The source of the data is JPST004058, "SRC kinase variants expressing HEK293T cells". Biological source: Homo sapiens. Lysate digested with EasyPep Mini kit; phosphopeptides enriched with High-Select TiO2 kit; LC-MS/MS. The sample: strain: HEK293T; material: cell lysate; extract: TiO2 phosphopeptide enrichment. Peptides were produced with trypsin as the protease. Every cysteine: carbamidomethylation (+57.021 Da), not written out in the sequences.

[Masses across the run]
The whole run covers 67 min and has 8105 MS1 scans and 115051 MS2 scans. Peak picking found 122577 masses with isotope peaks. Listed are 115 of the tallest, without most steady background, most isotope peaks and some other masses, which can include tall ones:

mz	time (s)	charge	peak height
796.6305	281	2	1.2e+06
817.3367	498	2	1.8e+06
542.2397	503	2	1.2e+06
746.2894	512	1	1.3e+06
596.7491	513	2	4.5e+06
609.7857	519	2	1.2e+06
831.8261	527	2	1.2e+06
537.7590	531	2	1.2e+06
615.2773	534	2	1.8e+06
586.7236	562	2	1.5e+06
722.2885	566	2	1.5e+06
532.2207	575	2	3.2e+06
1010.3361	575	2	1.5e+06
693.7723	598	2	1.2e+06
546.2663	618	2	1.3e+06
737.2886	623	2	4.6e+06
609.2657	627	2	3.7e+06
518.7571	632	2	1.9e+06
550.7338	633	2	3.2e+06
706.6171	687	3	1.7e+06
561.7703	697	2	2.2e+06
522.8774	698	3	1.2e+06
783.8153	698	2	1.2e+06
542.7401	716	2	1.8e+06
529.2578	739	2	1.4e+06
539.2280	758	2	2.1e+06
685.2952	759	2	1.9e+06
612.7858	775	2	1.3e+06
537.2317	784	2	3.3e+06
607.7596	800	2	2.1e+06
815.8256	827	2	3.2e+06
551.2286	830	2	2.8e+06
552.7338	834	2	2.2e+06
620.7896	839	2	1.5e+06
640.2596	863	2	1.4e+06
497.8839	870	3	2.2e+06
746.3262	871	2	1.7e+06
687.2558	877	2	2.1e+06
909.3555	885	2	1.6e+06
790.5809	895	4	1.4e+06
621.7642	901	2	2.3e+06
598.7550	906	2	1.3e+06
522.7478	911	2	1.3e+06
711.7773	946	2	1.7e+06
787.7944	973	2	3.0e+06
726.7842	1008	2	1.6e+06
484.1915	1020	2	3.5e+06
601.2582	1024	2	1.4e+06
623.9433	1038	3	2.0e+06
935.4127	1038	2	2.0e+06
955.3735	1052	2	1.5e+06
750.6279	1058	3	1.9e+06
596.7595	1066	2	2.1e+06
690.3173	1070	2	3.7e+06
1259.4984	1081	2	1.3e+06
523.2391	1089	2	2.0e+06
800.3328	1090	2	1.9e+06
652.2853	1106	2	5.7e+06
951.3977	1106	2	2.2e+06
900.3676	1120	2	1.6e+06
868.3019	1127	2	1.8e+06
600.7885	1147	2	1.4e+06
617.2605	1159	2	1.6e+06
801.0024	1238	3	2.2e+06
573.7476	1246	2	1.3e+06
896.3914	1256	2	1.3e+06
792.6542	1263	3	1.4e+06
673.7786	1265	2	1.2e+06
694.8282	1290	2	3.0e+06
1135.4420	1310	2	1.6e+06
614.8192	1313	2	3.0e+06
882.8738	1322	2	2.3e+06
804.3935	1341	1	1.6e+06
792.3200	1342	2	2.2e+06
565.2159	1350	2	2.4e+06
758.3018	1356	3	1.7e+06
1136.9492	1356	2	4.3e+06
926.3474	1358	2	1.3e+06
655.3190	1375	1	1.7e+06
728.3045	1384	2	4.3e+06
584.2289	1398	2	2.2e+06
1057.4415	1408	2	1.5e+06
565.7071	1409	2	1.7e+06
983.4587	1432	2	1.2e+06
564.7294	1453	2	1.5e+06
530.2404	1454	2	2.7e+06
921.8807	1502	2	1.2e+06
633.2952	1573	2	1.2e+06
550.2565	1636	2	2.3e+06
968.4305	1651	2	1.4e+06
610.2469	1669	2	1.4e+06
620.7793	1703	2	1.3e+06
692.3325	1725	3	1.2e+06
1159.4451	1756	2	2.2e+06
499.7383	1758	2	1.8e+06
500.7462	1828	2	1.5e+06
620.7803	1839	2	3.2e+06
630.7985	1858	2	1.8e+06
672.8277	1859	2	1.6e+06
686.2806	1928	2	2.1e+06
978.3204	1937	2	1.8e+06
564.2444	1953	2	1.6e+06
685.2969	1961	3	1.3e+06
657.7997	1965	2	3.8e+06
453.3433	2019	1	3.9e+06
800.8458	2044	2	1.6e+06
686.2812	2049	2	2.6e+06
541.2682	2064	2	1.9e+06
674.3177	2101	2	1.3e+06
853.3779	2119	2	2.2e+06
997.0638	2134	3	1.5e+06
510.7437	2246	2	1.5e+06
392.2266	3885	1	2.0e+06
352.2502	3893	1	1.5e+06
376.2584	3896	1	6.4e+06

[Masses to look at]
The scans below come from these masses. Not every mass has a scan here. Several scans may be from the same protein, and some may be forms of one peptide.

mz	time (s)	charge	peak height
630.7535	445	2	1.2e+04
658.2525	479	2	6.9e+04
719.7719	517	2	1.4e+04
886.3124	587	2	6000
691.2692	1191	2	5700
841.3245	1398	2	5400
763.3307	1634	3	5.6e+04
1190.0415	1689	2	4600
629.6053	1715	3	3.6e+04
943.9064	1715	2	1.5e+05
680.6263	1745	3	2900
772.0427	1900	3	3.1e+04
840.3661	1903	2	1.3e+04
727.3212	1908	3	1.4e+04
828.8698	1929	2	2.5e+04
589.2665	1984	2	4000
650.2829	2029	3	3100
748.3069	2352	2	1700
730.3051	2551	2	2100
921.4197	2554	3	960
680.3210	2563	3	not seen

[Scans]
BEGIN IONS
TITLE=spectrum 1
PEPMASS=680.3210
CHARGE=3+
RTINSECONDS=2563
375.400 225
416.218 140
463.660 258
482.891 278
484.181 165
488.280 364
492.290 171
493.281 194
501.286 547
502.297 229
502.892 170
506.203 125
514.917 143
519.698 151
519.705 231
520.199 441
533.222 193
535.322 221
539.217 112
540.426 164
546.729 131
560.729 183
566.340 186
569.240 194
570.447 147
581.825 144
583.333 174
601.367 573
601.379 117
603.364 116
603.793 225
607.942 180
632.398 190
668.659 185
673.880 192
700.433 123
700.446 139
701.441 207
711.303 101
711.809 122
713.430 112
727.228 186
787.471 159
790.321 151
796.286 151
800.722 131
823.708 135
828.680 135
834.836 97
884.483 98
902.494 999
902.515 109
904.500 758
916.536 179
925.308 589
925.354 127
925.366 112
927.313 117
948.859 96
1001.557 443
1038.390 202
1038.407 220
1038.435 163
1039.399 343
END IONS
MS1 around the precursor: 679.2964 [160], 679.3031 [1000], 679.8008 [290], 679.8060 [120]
Peptide: GHY(ph)TEGAELVDSVLDVVR
Posterior probability: 85%
Other possibilities: another sequence or form, probability 15%
Protein: Tubulin beta chain (TUBB, P07437) (or a close relative)
Peak identities: 488.280 y4, 501.286 y9++, 519.698 b9++, 569.240 b10++, 601.367 y5, 700.433 y6, 787.471 y7, 884.483 y8-H2O, 902.494 y8, 925.308 b8, 1001.557 y9, 1038.390 b9

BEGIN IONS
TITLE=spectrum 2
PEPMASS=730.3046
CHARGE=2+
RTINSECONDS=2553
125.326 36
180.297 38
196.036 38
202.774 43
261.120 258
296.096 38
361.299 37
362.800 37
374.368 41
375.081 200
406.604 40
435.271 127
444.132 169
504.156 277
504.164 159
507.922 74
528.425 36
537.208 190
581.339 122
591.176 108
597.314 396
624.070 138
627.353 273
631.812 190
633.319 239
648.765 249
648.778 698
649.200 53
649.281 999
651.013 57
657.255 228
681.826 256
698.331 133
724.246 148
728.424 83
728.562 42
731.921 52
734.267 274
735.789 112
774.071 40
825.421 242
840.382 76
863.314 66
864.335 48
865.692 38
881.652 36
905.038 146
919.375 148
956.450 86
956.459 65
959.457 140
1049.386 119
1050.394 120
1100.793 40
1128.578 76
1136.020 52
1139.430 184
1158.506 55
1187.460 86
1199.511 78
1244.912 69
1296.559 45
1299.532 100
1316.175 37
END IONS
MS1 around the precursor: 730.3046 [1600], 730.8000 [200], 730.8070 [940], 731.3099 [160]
Peptide: YPY(ph)MVEWYTK
Posterior probability: 99%
Protein: Cytosolic 5'-nucleotidase 3A (NT5C3A, Q9H0P0)
Peak identities: 261.120 b2, 504.156 b3, 597.314 y4, 648.778 y9++, 649.281 y9++ isotope, 734.267 b5, 825.421 y6, 863.314 b6, 956.459 y7, 1049.386 b7, 1050.394 b7 isotope, 1199.511 y8, 1296.559 y9

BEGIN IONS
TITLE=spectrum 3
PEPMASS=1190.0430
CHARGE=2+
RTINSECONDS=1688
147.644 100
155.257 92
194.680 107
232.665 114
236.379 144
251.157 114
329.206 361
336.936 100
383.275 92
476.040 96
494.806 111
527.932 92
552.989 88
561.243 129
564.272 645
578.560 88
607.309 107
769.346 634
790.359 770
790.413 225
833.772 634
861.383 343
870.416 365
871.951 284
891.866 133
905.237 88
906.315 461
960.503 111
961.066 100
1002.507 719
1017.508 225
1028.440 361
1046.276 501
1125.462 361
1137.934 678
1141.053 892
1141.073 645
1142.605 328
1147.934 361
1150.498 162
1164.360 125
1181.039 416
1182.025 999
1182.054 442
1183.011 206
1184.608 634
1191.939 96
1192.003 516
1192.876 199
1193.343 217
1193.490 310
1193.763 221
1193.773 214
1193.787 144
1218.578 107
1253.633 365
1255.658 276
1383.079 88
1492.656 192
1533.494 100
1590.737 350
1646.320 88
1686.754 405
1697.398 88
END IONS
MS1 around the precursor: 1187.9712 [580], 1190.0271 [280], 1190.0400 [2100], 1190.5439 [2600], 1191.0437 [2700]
Peptide: NDHLTSTTSS(ph)PGVIVPESSENK
Posterior probability: 45%
Other possibilities: NDHLTSTTS(ph)SPGVIVPESSENK, probability 30%; NDHLTSTT(ph)SSPGVIVPESSENK, probability 10%; another sequence or form, probability 15%
Localization is not certain.
Protein: Geminin (GMNN, O75496)
Peak identities (first sequence): 564.272 y5, 769.346 b7, 790.359 y7, 1002.507 y9, 1141.053 precursor-H3PO4++, 1181.039 precursor-H2O++, 1255.658 y12, 1492.656 y14-NH3, 1686.754 b16

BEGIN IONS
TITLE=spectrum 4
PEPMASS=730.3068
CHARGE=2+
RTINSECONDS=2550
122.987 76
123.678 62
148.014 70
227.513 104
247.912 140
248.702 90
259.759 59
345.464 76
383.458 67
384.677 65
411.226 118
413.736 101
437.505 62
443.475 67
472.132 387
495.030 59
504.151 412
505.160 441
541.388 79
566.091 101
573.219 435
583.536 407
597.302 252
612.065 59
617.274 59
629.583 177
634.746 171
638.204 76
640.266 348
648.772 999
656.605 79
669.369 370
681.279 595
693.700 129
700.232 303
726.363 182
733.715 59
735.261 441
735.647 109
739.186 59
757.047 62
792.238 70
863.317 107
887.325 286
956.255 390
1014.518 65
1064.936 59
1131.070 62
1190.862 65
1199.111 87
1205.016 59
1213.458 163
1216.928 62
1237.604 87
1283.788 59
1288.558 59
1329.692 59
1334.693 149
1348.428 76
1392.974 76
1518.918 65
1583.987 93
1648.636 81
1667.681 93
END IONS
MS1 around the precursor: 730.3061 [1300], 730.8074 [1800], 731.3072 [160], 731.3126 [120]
Same precursor as scan 2 and at about the same time. Shared peaks include that scan's b3, b6, y4 and y9++.
Peptide: YPY(ph)MVEWYTK
Posterior probability: 90%
Protein: Cytosolic 5'-nucleotidase 3A (NT5C3A, Q9H0P0)
Peak identities: 411.226 y3, 472.132 int. PY(ph)M, 504.151 b3, 597.302 y4, 640.266 y9-NH3++, 648.772 y9++, 863.317 b6

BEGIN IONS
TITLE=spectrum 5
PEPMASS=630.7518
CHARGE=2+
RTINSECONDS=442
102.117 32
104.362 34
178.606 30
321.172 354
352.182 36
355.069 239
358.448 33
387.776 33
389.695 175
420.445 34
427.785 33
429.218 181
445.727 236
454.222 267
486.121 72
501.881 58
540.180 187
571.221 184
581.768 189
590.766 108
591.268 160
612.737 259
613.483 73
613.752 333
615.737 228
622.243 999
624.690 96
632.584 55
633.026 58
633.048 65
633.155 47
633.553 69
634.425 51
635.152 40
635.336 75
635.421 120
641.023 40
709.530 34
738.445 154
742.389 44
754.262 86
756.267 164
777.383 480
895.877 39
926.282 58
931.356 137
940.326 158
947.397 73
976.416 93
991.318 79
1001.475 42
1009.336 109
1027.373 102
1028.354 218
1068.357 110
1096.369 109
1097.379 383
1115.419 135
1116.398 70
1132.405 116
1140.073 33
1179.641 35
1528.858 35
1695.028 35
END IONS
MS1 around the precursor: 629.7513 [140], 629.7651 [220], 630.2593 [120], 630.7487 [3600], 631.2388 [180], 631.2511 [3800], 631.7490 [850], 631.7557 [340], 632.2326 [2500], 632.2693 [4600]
Peptide: none found

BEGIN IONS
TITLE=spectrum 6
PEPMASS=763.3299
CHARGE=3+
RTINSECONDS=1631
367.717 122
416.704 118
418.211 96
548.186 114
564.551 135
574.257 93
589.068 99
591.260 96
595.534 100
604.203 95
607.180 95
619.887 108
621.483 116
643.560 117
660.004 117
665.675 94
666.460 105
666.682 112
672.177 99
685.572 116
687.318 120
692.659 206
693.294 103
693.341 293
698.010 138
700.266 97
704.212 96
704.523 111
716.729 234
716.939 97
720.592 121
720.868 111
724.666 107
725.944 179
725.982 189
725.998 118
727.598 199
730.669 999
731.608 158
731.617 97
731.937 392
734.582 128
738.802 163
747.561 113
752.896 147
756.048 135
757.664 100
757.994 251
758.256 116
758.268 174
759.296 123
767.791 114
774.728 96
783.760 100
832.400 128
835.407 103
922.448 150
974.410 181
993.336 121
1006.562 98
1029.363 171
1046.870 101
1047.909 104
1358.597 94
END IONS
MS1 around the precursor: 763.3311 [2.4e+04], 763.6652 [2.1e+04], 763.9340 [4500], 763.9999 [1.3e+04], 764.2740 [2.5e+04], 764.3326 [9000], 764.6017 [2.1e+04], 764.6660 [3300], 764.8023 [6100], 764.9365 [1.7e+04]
Peptide: ITCEEKATES(ph)HSTSSTFHR
Posterior probability: 50%
Other possibilities: ITCEEKAT(ph)ESHSTSSTFHR, probability 10%; another sequence or form, probability 40%
Localization is not certain.
Protein: Zinc finger protein 571 (ZNF571, Q7Z3V5), if the peptide is right
Peak identities (first sequence): 416.704 b7++, 418.211 y7++, 730.669 precursor-H3PO4+++, 757.664 precursor-NH3+++, 757.994 precursor-NH3+++ isotope, 832.400 b7, 835.407 y7, 922.448 y8, 1358.597 y12-H3PO4

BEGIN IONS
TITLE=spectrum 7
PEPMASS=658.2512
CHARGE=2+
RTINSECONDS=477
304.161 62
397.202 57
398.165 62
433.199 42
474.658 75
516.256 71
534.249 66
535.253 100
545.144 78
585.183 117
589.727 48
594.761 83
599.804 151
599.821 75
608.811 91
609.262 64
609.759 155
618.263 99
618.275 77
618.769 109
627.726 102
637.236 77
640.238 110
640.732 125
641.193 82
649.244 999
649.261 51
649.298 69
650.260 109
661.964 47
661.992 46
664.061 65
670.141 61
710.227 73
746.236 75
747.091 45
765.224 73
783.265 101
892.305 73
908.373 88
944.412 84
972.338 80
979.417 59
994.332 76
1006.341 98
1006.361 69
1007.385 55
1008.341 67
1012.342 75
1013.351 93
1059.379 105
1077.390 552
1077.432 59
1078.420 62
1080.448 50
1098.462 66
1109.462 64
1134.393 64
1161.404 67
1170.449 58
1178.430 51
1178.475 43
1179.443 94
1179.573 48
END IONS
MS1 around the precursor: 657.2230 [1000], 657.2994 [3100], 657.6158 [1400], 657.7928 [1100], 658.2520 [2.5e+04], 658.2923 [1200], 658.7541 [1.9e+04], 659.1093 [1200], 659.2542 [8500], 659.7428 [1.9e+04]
Peptide: HTANY(ph)DTEER
Posterior probability: 99%
Protein: Protein SCAF11 (SCAF11, Q99590)
Peak identities: 304.161 y2, 433.199 y3, 534.249 y4, 589.727 y9++, 609.262 precursor-H3PO4++, 649.244 precursor-H2O++, 765.224 b6-NH3, 892.305 y6, 994.332 b8-H2O, 1006.361 y7, 1012.342 b8, 1013.351 b8 isotope, 1059.379 y8-H2O, 1077.390 y8, 1161.404 y9-NH3, 1178.430 y9

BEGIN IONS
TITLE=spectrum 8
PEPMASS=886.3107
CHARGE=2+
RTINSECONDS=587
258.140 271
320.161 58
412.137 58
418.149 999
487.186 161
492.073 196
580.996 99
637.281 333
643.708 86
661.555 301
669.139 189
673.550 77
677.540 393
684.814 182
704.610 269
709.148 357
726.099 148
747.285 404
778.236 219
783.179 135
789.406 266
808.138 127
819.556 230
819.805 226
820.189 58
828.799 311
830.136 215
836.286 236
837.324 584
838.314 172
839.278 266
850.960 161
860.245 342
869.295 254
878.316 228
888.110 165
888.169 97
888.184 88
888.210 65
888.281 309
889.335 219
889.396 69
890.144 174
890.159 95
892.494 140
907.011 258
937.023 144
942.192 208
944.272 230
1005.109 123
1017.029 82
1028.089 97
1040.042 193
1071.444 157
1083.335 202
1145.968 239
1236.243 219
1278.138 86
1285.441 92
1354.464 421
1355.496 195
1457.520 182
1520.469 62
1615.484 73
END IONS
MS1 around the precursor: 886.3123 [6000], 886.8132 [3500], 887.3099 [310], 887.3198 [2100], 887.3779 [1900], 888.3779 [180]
Peptide: DQENHY(ph)TDRDY(ph)R
Posterior probability: 85%
Other possibilities: another sequence or form, probability 15%
Protein: Nuclear speckle splicing regulatory protein 1 (NSRP1, Q9H0G5)
Peak identities: 418.149 y2, 487.186 b4, 819.805 y11-H2O++, 828.799 y11++, 837.324 precursor-H3PO4++, 1083.335 b8, 1285.441 y8, 1354.464 b10

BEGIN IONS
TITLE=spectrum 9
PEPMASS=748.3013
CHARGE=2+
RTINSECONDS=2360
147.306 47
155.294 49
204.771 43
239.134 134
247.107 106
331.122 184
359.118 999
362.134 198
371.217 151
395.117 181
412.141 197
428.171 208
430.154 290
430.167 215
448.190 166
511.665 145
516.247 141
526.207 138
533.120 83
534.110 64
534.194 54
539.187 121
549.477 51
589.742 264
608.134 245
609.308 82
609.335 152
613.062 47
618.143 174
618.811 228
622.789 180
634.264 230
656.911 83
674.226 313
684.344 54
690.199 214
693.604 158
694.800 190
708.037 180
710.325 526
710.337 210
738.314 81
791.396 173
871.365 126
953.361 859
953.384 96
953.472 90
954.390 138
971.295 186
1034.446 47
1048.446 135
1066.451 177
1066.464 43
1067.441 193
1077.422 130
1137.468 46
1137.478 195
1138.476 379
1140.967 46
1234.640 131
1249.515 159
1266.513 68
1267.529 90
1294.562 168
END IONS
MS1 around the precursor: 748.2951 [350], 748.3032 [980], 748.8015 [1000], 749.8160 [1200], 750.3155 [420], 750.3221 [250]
Peptide: DNEALY(ph)DICFR
Posterior probability: 99%
Protein: Tubulin beta chain (TUBB, P07437) (or a close relative)
Peak identities: 331.122 a3, 359.118 b3, 412.141 b4-H2O, 430.154 b4, 526.207 b5-NH3, 710.325 y5, 953.361 y6, 1066.451 y7, 1137.478 y8, 1266.513 y9

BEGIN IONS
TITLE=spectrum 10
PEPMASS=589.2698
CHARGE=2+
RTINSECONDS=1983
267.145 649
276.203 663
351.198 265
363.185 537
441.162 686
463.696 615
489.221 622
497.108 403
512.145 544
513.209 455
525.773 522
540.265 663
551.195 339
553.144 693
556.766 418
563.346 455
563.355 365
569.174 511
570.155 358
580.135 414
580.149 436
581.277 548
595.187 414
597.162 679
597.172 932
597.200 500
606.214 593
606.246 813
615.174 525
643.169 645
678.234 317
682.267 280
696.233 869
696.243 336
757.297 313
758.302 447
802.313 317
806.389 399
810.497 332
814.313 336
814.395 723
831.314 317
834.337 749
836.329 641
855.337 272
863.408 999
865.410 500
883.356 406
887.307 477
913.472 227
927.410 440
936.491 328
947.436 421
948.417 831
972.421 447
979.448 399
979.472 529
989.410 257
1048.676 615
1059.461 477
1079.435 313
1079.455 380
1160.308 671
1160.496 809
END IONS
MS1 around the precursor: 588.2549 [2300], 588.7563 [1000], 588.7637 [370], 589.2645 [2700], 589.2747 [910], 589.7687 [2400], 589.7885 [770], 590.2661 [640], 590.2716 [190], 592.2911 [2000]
Peptide: EANGY(ph)VLFGK
Posterior probability: 80%
Other possibilities: another sequence or form, probability 20%
Protein: RNA-binding region-containing protein 3 (RNPC3, Q96LT9), if the peptide is right
Peak identities: 351.198 y3, 489.221 y8++, 563.355 y5, 597.172 b5-H2O, 615.174 b5, 696.243 b6-H2O, 806.389 y6, 863.408 y7

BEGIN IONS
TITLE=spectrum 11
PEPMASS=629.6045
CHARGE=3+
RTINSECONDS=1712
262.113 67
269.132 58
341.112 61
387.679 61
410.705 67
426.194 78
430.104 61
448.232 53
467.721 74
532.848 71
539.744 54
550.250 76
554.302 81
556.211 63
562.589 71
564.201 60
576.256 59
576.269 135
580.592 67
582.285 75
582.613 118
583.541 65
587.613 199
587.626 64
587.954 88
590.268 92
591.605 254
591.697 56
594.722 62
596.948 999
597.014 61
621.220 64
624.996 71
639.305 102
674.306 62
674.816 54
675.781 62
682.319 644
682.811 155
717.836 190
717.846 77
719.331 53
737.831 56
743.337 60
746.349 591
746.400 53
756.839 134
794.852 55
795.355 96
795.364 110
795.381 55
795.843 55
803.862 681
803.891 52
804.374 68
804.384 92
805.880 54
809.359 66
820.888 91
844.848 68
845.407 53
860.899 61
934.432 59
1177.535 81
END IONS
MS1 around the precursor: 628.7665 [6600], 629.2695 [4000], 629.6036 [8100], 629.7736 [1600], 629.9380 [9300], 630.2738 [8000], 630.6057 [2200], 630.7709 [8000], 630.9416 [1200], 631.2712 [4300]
Peptide: S(ph)LDGASVNENHEIYMK
Posterior probability: 99%
Protein: Isoform 2 of Band 4.1-like protein 3 (EPB41L3, Q9Y2J2-2) (or a close relative)
Peak identities: 410.705 y6++, 426.194 b5-H3PO4, 554.302 y4, 596.948 precursor-H3PO4+++, 674.816 b13-H3PO4++, 682.319 y11++, 717.836 y12++, 737.831 y13-NH3++, 746.349 y13++, 794.852 y14-H2O++, 795.355 y14-NH3++, 803.862 y14++, 1177.535 y9

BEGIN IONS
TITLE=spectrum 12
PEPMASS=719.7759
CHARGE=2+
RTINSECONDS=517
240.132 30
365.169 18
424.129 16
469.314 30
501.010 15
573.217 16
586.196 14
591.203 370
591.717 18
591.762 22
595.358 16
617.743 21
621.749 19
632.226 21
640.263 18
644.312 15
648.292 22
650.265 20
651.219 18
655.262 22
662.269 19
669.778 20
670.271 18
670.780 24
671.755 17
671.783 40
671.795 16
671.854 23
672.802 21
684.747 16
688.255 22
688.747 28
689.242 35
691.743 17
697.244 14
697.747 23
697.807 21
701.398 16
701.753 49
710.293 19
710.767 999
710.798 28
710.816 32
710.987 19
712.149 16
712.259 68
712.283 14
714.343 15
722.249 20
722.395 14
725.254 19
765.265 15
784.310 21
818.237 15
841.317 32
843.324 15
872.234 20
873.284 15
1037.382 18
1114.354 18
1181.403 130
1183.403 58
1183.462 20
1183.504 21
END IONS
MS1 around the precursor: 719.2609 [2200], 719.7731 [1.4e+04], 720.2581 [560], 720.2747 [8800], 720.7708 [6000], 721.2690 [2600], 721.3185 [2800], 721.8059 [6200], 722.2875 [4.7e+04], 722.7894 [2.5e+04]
Peptide: EKPY(ph)TCSECGK
Posterior probability: 90%
Protein: Zinc finger protein 250 (ZNF250, P15622) (or a close relative)
Peak identities: 240.132 b2-H2O, 591.203 y9++, 655.262 y10++, 670.780 precursor-H3PO4++, 710.767 precursor-H2O++, 722.249 y6-H2O, 841.317 y7, 1181.403 y9

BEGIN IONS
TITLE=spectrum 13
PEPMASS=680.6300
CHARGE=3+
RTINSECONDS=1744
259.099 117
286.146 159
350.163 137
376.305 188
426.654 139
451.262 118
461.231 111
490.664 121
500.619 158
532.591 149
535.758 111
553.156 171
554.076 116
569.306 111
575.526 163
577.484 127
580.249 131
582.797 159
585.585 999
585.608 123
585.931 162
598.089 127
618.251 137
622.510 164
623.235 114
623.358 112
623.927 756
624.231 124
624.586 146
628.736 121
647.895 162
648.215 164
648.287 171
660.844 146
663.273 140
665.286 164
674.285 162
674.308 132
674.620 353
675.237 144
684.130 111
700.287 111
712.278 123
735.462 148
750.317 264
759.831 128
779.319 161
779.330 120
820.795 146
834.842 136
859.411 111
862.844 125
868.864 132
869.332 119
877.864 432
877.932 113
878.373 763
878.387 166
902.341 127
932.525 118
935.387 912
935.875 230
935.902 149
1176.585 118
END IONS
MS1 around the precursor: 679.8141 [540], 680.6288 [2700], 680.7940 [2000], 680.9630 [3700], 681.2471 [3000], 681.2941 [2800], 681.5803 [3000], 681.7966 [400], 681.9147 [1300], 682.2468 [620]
Peptide: GIDPTGTY(ph)HGDSDLQLDR
Posterior probability: 20%
Other possibilities: GIDPTGTYHGDS(ph)DLQLDR, probability 10%; another sequence or form, probability 70%
Localization is not certain.
Protein: Tubulin beta chain (TUBB, P07437), if the peptide is right
Peak identities (first sequence): 585.585 y15+++, 623.927 y16+++, 674.620 precursor-H2O+++, 750.317 y12++, 868.864 y15-H2O++, 877.864 y15++, 878.373 y15++ isotope, 935.387 y16++

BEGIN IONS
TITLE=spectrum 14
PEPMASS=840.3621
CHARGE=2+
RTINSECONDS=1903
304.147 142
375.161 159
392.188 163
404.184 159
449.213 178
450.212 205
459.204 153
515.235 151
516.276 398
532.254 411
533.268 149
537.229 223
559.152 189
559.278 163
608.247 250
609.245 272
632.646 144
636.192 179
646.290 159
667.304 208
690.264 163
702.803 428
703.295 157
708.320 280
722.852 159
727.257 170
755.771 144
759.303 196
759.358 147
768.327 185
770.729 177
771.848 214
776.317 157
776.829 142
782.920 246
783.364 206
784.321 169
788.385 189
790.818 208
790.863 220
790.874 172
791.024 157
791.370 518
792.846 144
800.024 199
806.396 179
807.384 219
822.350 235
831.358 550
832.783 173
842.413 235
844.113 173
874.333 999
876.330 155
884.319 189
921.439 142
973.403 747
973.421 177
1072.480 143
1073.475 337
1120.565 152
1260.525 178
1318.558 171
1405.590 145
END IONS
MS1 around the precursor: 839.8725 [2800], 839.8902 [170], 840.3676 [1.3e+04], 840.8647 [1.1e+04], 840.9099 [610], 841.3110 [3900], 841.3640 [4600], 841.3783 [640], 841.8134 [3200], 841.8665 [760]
Peptide: AGFSGGMVVDY(ph)PNSAK
Posterior probability: 99%
Protein: 18S rRNA (guanine-N(7))-methyltransferase (BUD23, O43709)
Peak identities: 459.204 b6-H2O, 516.276 y5, 608.247 b7, 702.803 y13++, 759.303 y6, 776.317 y14++, 788.385 b9-H2O, 791.370 precursor-H3PO4++, 806.396 b9, 831.358 precursor-H2O++, 874.333 y7, 973.403 y8, 1072.480 y9, 1260.525 y11

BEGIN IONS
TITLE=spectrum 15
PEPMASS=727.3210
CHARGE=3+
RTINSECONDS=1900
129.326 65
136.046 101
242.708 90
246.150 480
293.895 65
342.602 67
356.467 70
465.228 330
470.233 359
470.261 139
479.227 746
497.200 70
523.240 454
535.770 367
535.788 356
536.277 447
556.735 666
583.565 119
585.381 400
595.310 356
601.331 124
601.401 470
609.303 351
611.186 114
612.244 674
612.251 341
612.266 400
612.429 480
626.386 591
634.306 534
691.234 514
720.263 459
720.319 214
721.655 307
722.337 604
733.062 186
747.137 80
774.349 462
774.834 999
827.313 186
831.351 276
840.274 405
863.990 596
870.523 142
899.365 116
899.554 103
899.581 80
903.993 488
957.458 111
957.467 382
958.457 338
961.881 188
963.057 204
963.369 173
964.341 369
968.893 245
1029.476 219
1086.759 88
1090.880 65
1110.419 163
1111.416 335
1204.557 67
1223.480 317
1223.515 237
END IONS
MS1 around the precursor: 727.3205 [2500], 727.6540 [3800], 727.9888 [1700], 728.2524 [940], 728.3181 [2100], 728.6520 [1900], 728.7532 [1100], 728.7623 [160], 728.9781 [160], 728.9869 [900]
Peptide: RPEHGGPPELFY(ph)DETEAR
Posterior probability: 90%
Protein: 18S rRNA (guanine-N(7))-methyltransferase (BUD23, O43709)
Peak identities: 470.233 b9-H2O++, 479.227 b9++, 535.770 b10++, 609.303 b11++, 612.251 y9++, 634.306 b6, 720.319 y6, 721.655 precursor-NH3+++, 899.365 y15++, 957.458 b9, 1110.419 y8, 1223.515 y9

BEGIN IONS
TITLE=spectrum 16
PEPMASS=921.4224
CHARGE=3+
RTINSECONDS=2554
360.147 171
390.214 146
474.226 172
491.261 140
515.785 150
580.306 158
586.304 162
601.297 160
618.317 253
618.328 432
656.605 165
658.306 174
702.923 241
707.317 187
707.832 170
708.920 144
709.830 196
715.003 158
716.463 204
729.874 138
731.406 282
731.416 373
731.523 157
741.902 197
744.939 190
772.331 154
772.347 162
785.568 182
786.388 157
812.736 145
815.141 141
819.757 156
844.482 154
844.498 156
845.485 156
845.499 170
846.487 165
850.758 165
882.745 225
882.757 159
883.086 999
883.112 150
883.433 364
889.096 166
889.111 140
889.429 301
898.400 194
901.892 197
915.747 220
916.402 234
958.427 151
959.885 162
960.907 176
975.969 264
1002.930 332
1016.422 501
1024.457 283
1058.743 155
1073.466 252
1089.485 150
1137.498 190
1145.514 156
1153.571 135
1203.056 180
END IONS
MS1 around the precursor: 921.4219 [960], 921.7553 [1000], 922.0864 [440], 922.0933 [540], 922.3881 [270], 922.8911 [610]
Peptide: TEELIES(ph)PKLES(ph)SEGEIIQTVDR
Posterior probability: 50%
Other possibilities: TEELIES(ph)PKLESS(ph)EGEIIQTVDR, probability 40%; TEELIESPKLES(ph)S(ph)EGEIIQTVDR, probability 10%
Localization is not certain.
Protein: Protein SCAF11 (SCAF11, Q99590)
Peak identities (first sequence): 360.147 b3, 515.785 y9++, 580.306 y10++, 586.304 b5, 601.297 y5-NH3, 618.317 y5, 707.317 y12++, 709.830 b12-H3PO4++, 731.406 y6, 844.482 y7, 845.485 y7 isotope, 846.487 y7 2nd isotope, 883.433 y15-H2O++, 915.747 precursor-NH3+++, 959.885 b16++, 1016.422 b17++, 1024.457 y17++, 1089.485 b9-H2O, 1145.514 y19++

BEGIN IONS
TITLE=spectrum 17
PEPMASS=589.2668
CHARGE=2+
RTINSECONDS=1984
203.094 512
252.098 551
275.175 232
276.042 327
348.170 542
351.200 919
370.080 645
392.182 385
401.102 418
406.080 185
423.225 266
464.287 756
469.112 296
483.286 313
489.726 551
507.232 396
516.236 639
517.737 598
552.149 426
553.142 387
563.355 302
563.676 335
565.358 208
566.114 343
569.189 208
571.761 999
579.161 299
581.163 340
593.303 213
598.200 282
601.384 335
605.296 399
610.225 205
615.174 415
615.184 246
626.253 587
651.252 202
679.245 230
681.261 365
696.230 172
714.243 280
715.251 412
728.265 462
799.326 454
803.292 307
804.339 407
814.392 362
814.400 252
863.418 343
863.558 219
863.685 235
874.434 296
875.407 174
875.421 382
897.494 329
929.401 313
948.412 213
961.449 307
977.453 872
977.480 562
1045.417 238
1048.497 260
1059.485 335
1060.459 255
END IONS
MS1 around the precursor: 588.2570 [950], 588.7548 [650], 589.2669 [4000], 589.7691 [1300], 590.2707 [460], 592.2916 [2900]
Peptide: EANGY(ph)VLFGK
Posterior probability: 99%
Protein: RNA-binding region-containing protein 3 (RNPC3, Q96LT9)
Peak identities: 351.200 y3, 464.287 y4, 516.236 y9-NH3++, 563.355 y5, 615.184 b5, 696.230 b6-H2O, 714.243 b6, 863.418 y7, 977.453 y8, 1048.497 y9

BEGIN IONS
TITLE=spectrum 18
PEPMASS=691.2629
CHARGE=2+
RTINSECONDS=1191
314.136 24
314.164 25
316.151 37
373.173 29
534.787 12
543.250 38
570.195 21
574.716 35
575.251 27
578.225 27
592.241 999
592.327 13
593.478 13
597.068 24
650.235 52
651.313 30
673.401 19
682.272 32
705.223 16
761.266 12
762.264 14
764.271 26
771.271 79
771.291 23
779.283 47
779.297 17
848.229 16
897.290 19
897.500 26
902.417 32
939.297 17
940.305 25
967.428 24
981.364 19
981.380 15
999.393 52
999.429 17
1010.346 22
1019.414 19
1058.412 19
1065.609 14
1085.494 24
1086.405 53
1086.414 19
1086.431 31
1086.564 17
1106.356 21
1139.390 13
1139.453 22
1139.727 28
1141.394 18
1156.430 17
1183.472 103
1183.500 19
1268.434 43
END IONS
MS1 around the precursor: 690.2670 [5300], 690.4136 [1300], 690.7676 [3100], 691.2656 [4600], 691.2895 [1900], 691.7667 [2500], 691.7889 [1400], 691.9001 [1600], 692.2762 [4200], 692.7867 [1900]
Peptide: IEEACEMY(ph)TR
Posterior probability: 90%
Protein: Beta-soluble NSF attachment protein (NAPB, Q9H115)
Peak identities: 570.195 y8++, 650.235 y4, 761.266 y5-H2O, 779.283 y5, 939.297 y6, 1010.346 y7, 1106.356 b8, 1139.390 y8, 1268.434 y9

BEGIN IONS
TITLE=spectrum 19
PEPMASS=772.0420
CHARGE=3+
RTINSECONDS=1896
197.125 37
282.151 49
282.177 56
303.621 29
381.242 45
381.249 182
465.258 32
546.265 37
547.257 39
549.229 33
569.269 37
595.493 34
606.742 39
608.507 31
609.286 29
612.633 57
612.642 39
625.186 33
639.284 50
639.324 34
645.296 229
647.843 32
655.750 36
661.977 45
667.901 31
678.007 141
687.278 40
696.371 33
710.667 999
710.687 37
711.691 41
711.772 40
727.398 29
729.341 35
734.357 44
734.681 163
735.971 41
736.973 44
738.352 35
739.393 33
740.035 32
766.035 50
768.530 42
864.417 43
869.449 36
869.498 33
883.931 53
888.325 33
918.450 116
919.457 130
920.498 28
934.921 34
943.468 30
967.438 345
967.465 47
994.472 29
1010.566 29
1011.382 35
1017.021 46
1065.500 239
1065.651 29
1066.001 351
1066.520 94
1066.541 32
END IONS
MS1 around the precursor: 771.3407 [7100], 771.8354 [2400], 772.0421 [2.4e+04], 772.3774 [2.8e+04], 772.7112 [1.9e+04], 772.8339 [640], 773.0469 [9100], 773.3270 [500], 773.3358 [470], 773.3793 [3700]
Peptide: LAPVPS(ph)PEPQKPAPVSPES(ph)VK
Posterior probability: 40%
Other possibilities: LAPVPSPEPQKPAPVS(ph)PES(ph)VK, probability 30%; LAPVPS(ph)PEPQKPAPVS(ph)PESVK, probability 20%
Localization is not certain.
Protein: Chromosome alignment-maintaining phosphoprotein 1 (CHAMP1, Q96JM3)
Peak identities (first sequence): 282.177 b3, 381.249 b4, 639.284 y5, 645.296 b6, 687.278 int. PVPS(ph)PE, 710.667 y19+++, 727.398 y7-H3PO4, 739.393 precursor-H3PO4+++, 766.035 precursor-H2O+++, 918.450 y17-H3PO4++, 967.438 y17++, 1065.500 y19++, 1066.001 y19++ isotope

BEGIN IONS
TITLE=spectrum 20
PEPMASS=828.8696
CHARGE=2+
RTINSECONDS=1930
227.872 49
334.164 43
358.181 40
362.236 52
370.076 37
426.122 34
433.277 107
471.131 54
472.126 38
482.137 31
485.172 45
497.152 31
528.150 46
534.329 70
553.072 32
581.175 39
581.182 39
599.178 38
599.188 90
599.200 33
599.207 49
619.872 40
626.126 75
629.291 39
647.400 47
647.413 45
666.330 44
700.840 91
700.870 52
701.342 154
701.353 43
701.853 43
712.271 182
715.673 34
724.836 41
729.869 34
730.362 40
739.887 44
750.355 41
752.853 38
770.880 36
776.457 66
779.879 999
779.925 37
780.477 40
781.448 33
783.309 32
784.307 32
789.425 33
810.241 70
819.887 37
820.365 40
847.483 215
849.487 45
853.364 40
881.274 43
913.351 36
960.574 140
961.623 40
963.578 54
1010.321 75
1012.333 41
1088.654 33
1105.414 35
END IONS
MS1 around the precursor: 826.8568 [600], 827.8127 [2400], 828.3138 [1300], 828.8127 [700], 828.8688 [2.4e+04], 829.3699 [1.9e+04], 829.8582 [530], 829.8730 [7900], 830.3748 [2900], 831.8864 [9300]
Peptide: TNGIT(ph)Y(ph)ASVALATSK
Posterior probability: 35%
Other possibilities: T(ph)NGITY(ph)ASVALATSK, probability 10%; T(ph)NGIT(ph)YASVALATSK, probability 10%; another sequence or form, probability 45%
Localization is not certain.
Protein: Copper-transporting ATPase 2 (ATP7B, P35670), if the peptide is right
Peak identities (first sequence): 712.271 b6-H3PO4, 776.457 y8, 779.879 precursor-H3PO4++, 783.309 b7-H3PO4, 784.307 b7-H3PO4 isotope, 810.241 b6, 820.365 precursor-NH3++, 847.483 y9, 881.274 b7

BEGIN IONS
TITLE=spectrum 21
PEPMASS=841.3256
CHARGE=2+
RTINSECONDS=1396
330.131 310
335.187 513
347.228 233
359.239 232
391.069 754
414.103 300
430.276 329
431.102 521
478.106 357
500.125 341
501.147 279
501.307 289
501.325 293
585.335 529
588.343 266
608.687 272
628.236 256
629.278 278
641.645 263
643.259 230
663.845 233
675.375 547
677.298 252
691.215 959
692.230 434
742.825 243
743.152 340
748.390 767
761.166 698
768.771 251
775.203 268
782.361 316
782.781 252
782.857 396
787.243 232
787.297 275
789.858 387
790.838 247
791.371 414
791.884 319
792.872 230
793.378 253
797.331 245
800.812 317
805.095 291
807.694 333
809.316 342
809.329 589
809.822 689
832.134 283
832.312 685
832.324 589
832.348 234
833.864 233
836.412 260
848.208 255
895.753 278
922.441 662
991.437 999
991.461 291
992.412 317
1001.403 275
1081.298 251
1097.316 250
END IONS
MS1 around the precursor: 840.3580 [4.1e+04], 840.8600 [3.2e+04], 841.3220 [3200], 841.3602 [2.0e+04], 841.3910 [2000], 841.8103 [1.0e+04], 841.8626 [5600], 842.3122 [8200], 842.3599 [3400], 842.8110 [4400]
Peptide: M(ox)Y(ph)SNVY(ph)YHITSK
Posterior probability: 90%
Other possibilities: M(ox)Y(ph)SNVYY(ph)HITSK, probability 5%
Localization is not certain.
Protein: Chromosome alignment-maintaining phosphoprotein 1 (CHAMP1, Q96JM3)
Peak identities (first sequence): 335.187 y3, 391.069 b2, 414.103 b3-CH4SO, 478.106 b3, 585.335 y5, 608.687 b8-H2O++, 691.215 b5, 748.390 y6, 832.312 precursor-H2O++, 991.437 y7, 1097.316 b7

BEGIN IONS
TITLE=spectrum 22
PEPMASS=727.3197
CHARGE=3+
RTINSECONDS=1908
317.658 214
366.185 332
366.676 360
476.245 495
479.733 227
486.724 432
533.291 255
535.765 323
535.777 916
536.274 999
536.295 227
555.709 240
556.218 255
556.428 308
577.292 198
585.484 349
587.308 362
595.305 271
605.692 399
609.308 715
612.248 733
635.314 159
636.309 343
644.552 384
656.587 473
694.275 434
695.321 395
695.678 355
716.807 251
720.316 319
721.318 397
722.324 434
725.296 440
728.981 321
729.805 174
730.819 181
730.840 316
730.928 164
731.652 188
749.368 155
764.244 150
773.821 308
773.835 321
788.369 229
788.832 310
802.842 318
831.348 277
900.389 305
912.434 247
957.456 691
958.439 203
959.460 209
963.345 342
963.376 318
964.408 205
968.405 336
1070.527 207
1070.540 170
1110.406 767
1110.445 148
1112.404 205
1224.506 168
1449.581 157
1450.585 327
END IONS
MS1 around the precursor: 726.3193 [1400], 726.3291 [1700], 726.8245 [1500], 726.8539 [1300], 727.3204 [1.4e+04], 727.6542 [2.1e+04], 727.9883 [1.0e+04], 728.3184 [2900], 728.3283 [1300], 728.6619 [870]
The same precursor as scan 15 and at about the same time. The peaks in common include scan 15's b9, b10++, b11++, y6, y8 and y9++.
Peptide: RPEHGGPPELFY(ph)DETEAR
Posterior probability: 90%
Protein: 18S rRNA (guanine-N(7))-methyltransferase (BUD23, O43709)
Peak identities: 317.658 b6++, 366.185 b7++, 476.245 y4, 535.777 b10++, 536.274 b10++ isotope, 555.709 y8++, 577.292 b5, 609.308 b11++, 612.248 y9++, 720.316 y6, 721.318 precursor-H2O+++, 725.296 y11++, 730.819 b12++, 773.821 y12++, 957.456 b9, 963.345 y7, 1070.540 b10, 1110.406 y8, 1449.581 y11

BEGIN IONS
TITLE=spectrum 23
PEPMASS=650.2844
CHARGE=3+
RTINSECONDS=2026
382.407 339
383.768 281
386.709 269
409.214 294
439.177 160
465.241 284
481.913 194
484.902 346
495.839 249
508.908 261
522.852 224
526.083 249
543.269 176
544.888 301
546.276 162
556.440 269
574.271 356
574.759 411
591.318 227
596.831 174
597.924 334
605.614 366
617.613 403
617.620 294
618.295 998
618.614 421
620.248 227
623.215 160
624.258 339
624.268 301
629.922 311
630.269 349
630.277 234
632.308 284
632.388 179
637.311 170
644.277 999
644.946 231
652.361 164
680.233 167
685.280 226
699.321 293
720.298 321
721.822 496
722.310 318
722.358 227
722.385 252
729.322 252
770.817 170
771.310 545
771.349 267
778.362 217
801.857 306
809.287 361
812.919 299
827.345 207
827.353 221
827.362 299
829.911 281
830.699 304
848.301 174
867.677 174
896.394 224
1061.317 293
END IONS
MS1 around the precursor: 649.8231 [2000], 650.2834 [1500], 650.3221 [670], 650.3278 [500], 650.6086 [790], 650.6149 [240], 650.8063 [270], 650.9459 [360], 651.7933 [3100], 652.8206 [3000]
Peptide: GTHLPES(ph)PKLEDFY(ph)R
Posterior probability: 90%
Protein: Bromodomain and PHD finger-containing protein 3 (BRPF3, Q9ULD4)
Peak identities: 409.214 b4, 465.241 b9-H3PO4++, 574.271 y8++, 617.620 precursor-H3PO4+++, 644.277 precursor-H2O+++, 680.233 y4, 721.822 y11-H3PO4++, 770.817 y11++, 778.362 y12-H3PO4++, 809.287 y5, 827.353 y12++

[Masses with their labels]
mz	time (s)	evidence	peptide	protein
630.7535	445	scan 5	unknown	-
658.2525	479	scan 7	HTANY(ph)DTEER	SCAF11
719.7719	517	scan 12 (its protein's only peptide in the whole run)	EKPY(ph)TCSECGK	ZNF250 (or a close relative) (rests on one peptide)
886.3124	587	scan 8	DQENHY(ph)TDRDY(ph)R	NSRP1
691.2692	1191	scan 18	IEEACEMY(ph)TR	NAPB
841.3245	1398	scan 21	M(ox)Y(ph)SNVY(ph)YHITSK (site uncertain)	CHAMP1
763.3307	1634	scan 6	ITCEEKATES(ph)HSTSSTFHR (only a guess)	ZNF571, if the peptide is right
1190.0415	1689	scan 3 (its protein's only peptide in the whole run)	NDHLTSTTSS(ph)PGVIVPESSENK (site uncertain)	GMNN (rests on one peptide)
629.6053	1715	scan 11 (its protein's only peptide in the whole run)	S(ph)LDGASVNENHEIYMK	EPB41L3 (or a close relative) (rests on one peptide)
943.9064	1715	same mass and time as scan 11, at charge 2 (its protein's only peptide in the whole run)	S(ph)LDGASVNENHEIYMK	EPB41L3 (or a close relative) (rests on one peptide)
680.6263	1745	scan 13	GIDPTGTY(ph)HGDSDLQLDR (only a guess)	TUBB, if the peptide is right
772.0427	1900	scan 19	LAPVPS(ph)PEPQKPAPVSPES(ph)VK (site uncertain)	CHAMP1
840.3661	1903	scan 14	AGFSGGMVVDY(ph)PNSAK	BUD23
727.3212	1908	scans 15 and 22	RPEHGGPPELFY(ph)DETEAR	BUD23
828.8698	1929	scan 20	TNGIT(ph)Y(ph)ASVALATSK (only a guess)	ATP7B, if the peptide is right
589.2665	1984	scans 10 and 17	EANGY(ph)VLFGK	RNPC3
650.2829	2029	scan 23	GTHLPES(ph)PKLEDFY(ph)R	BRPF3
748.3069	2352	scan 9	DNEALY(ph)DICFR	TUBB (or a close relative)
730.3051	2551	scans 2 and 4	YPY(ph)MVEWYTK	NT5C3A
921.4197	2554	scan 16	TEELIES(ph)PKLES(ph)SEGEIIQTVDR (site uncertain)	SCAF11
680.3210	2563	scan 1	GHY(ph)TEGAELVDSVLDVVR	TUBB (or a close relative)

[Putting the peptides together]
- Scans 1 and 9: 2 peptides of Tubulin beta chain (TUBB, P07437). These scans cover residues 104-121 and 203-213 of its 444 residues. Each could also come from a close relative. Scan 13 may belong here too.
- Scans 7 and 16: 2 peptides of Protein SCAF11 (SCAF11, Q99590). These scans cover residues 460-469 and 602-624 of its 1463 residues.
- Scans 14, 15 and 22: 2 peptides of 18S rRNA (guanine-N(7))-methyltransferase (BUD23, O43709). These scans cover residues 7-24 and 181-196 of its 281 residues.
- Scans 19 and 21: 2 peptides of Chromosome alignment-maintaining phosphoprotein 1 (CHAMP1, Q96JM3). These scans cover residues 73-84 and 199-219 of its 812 residues.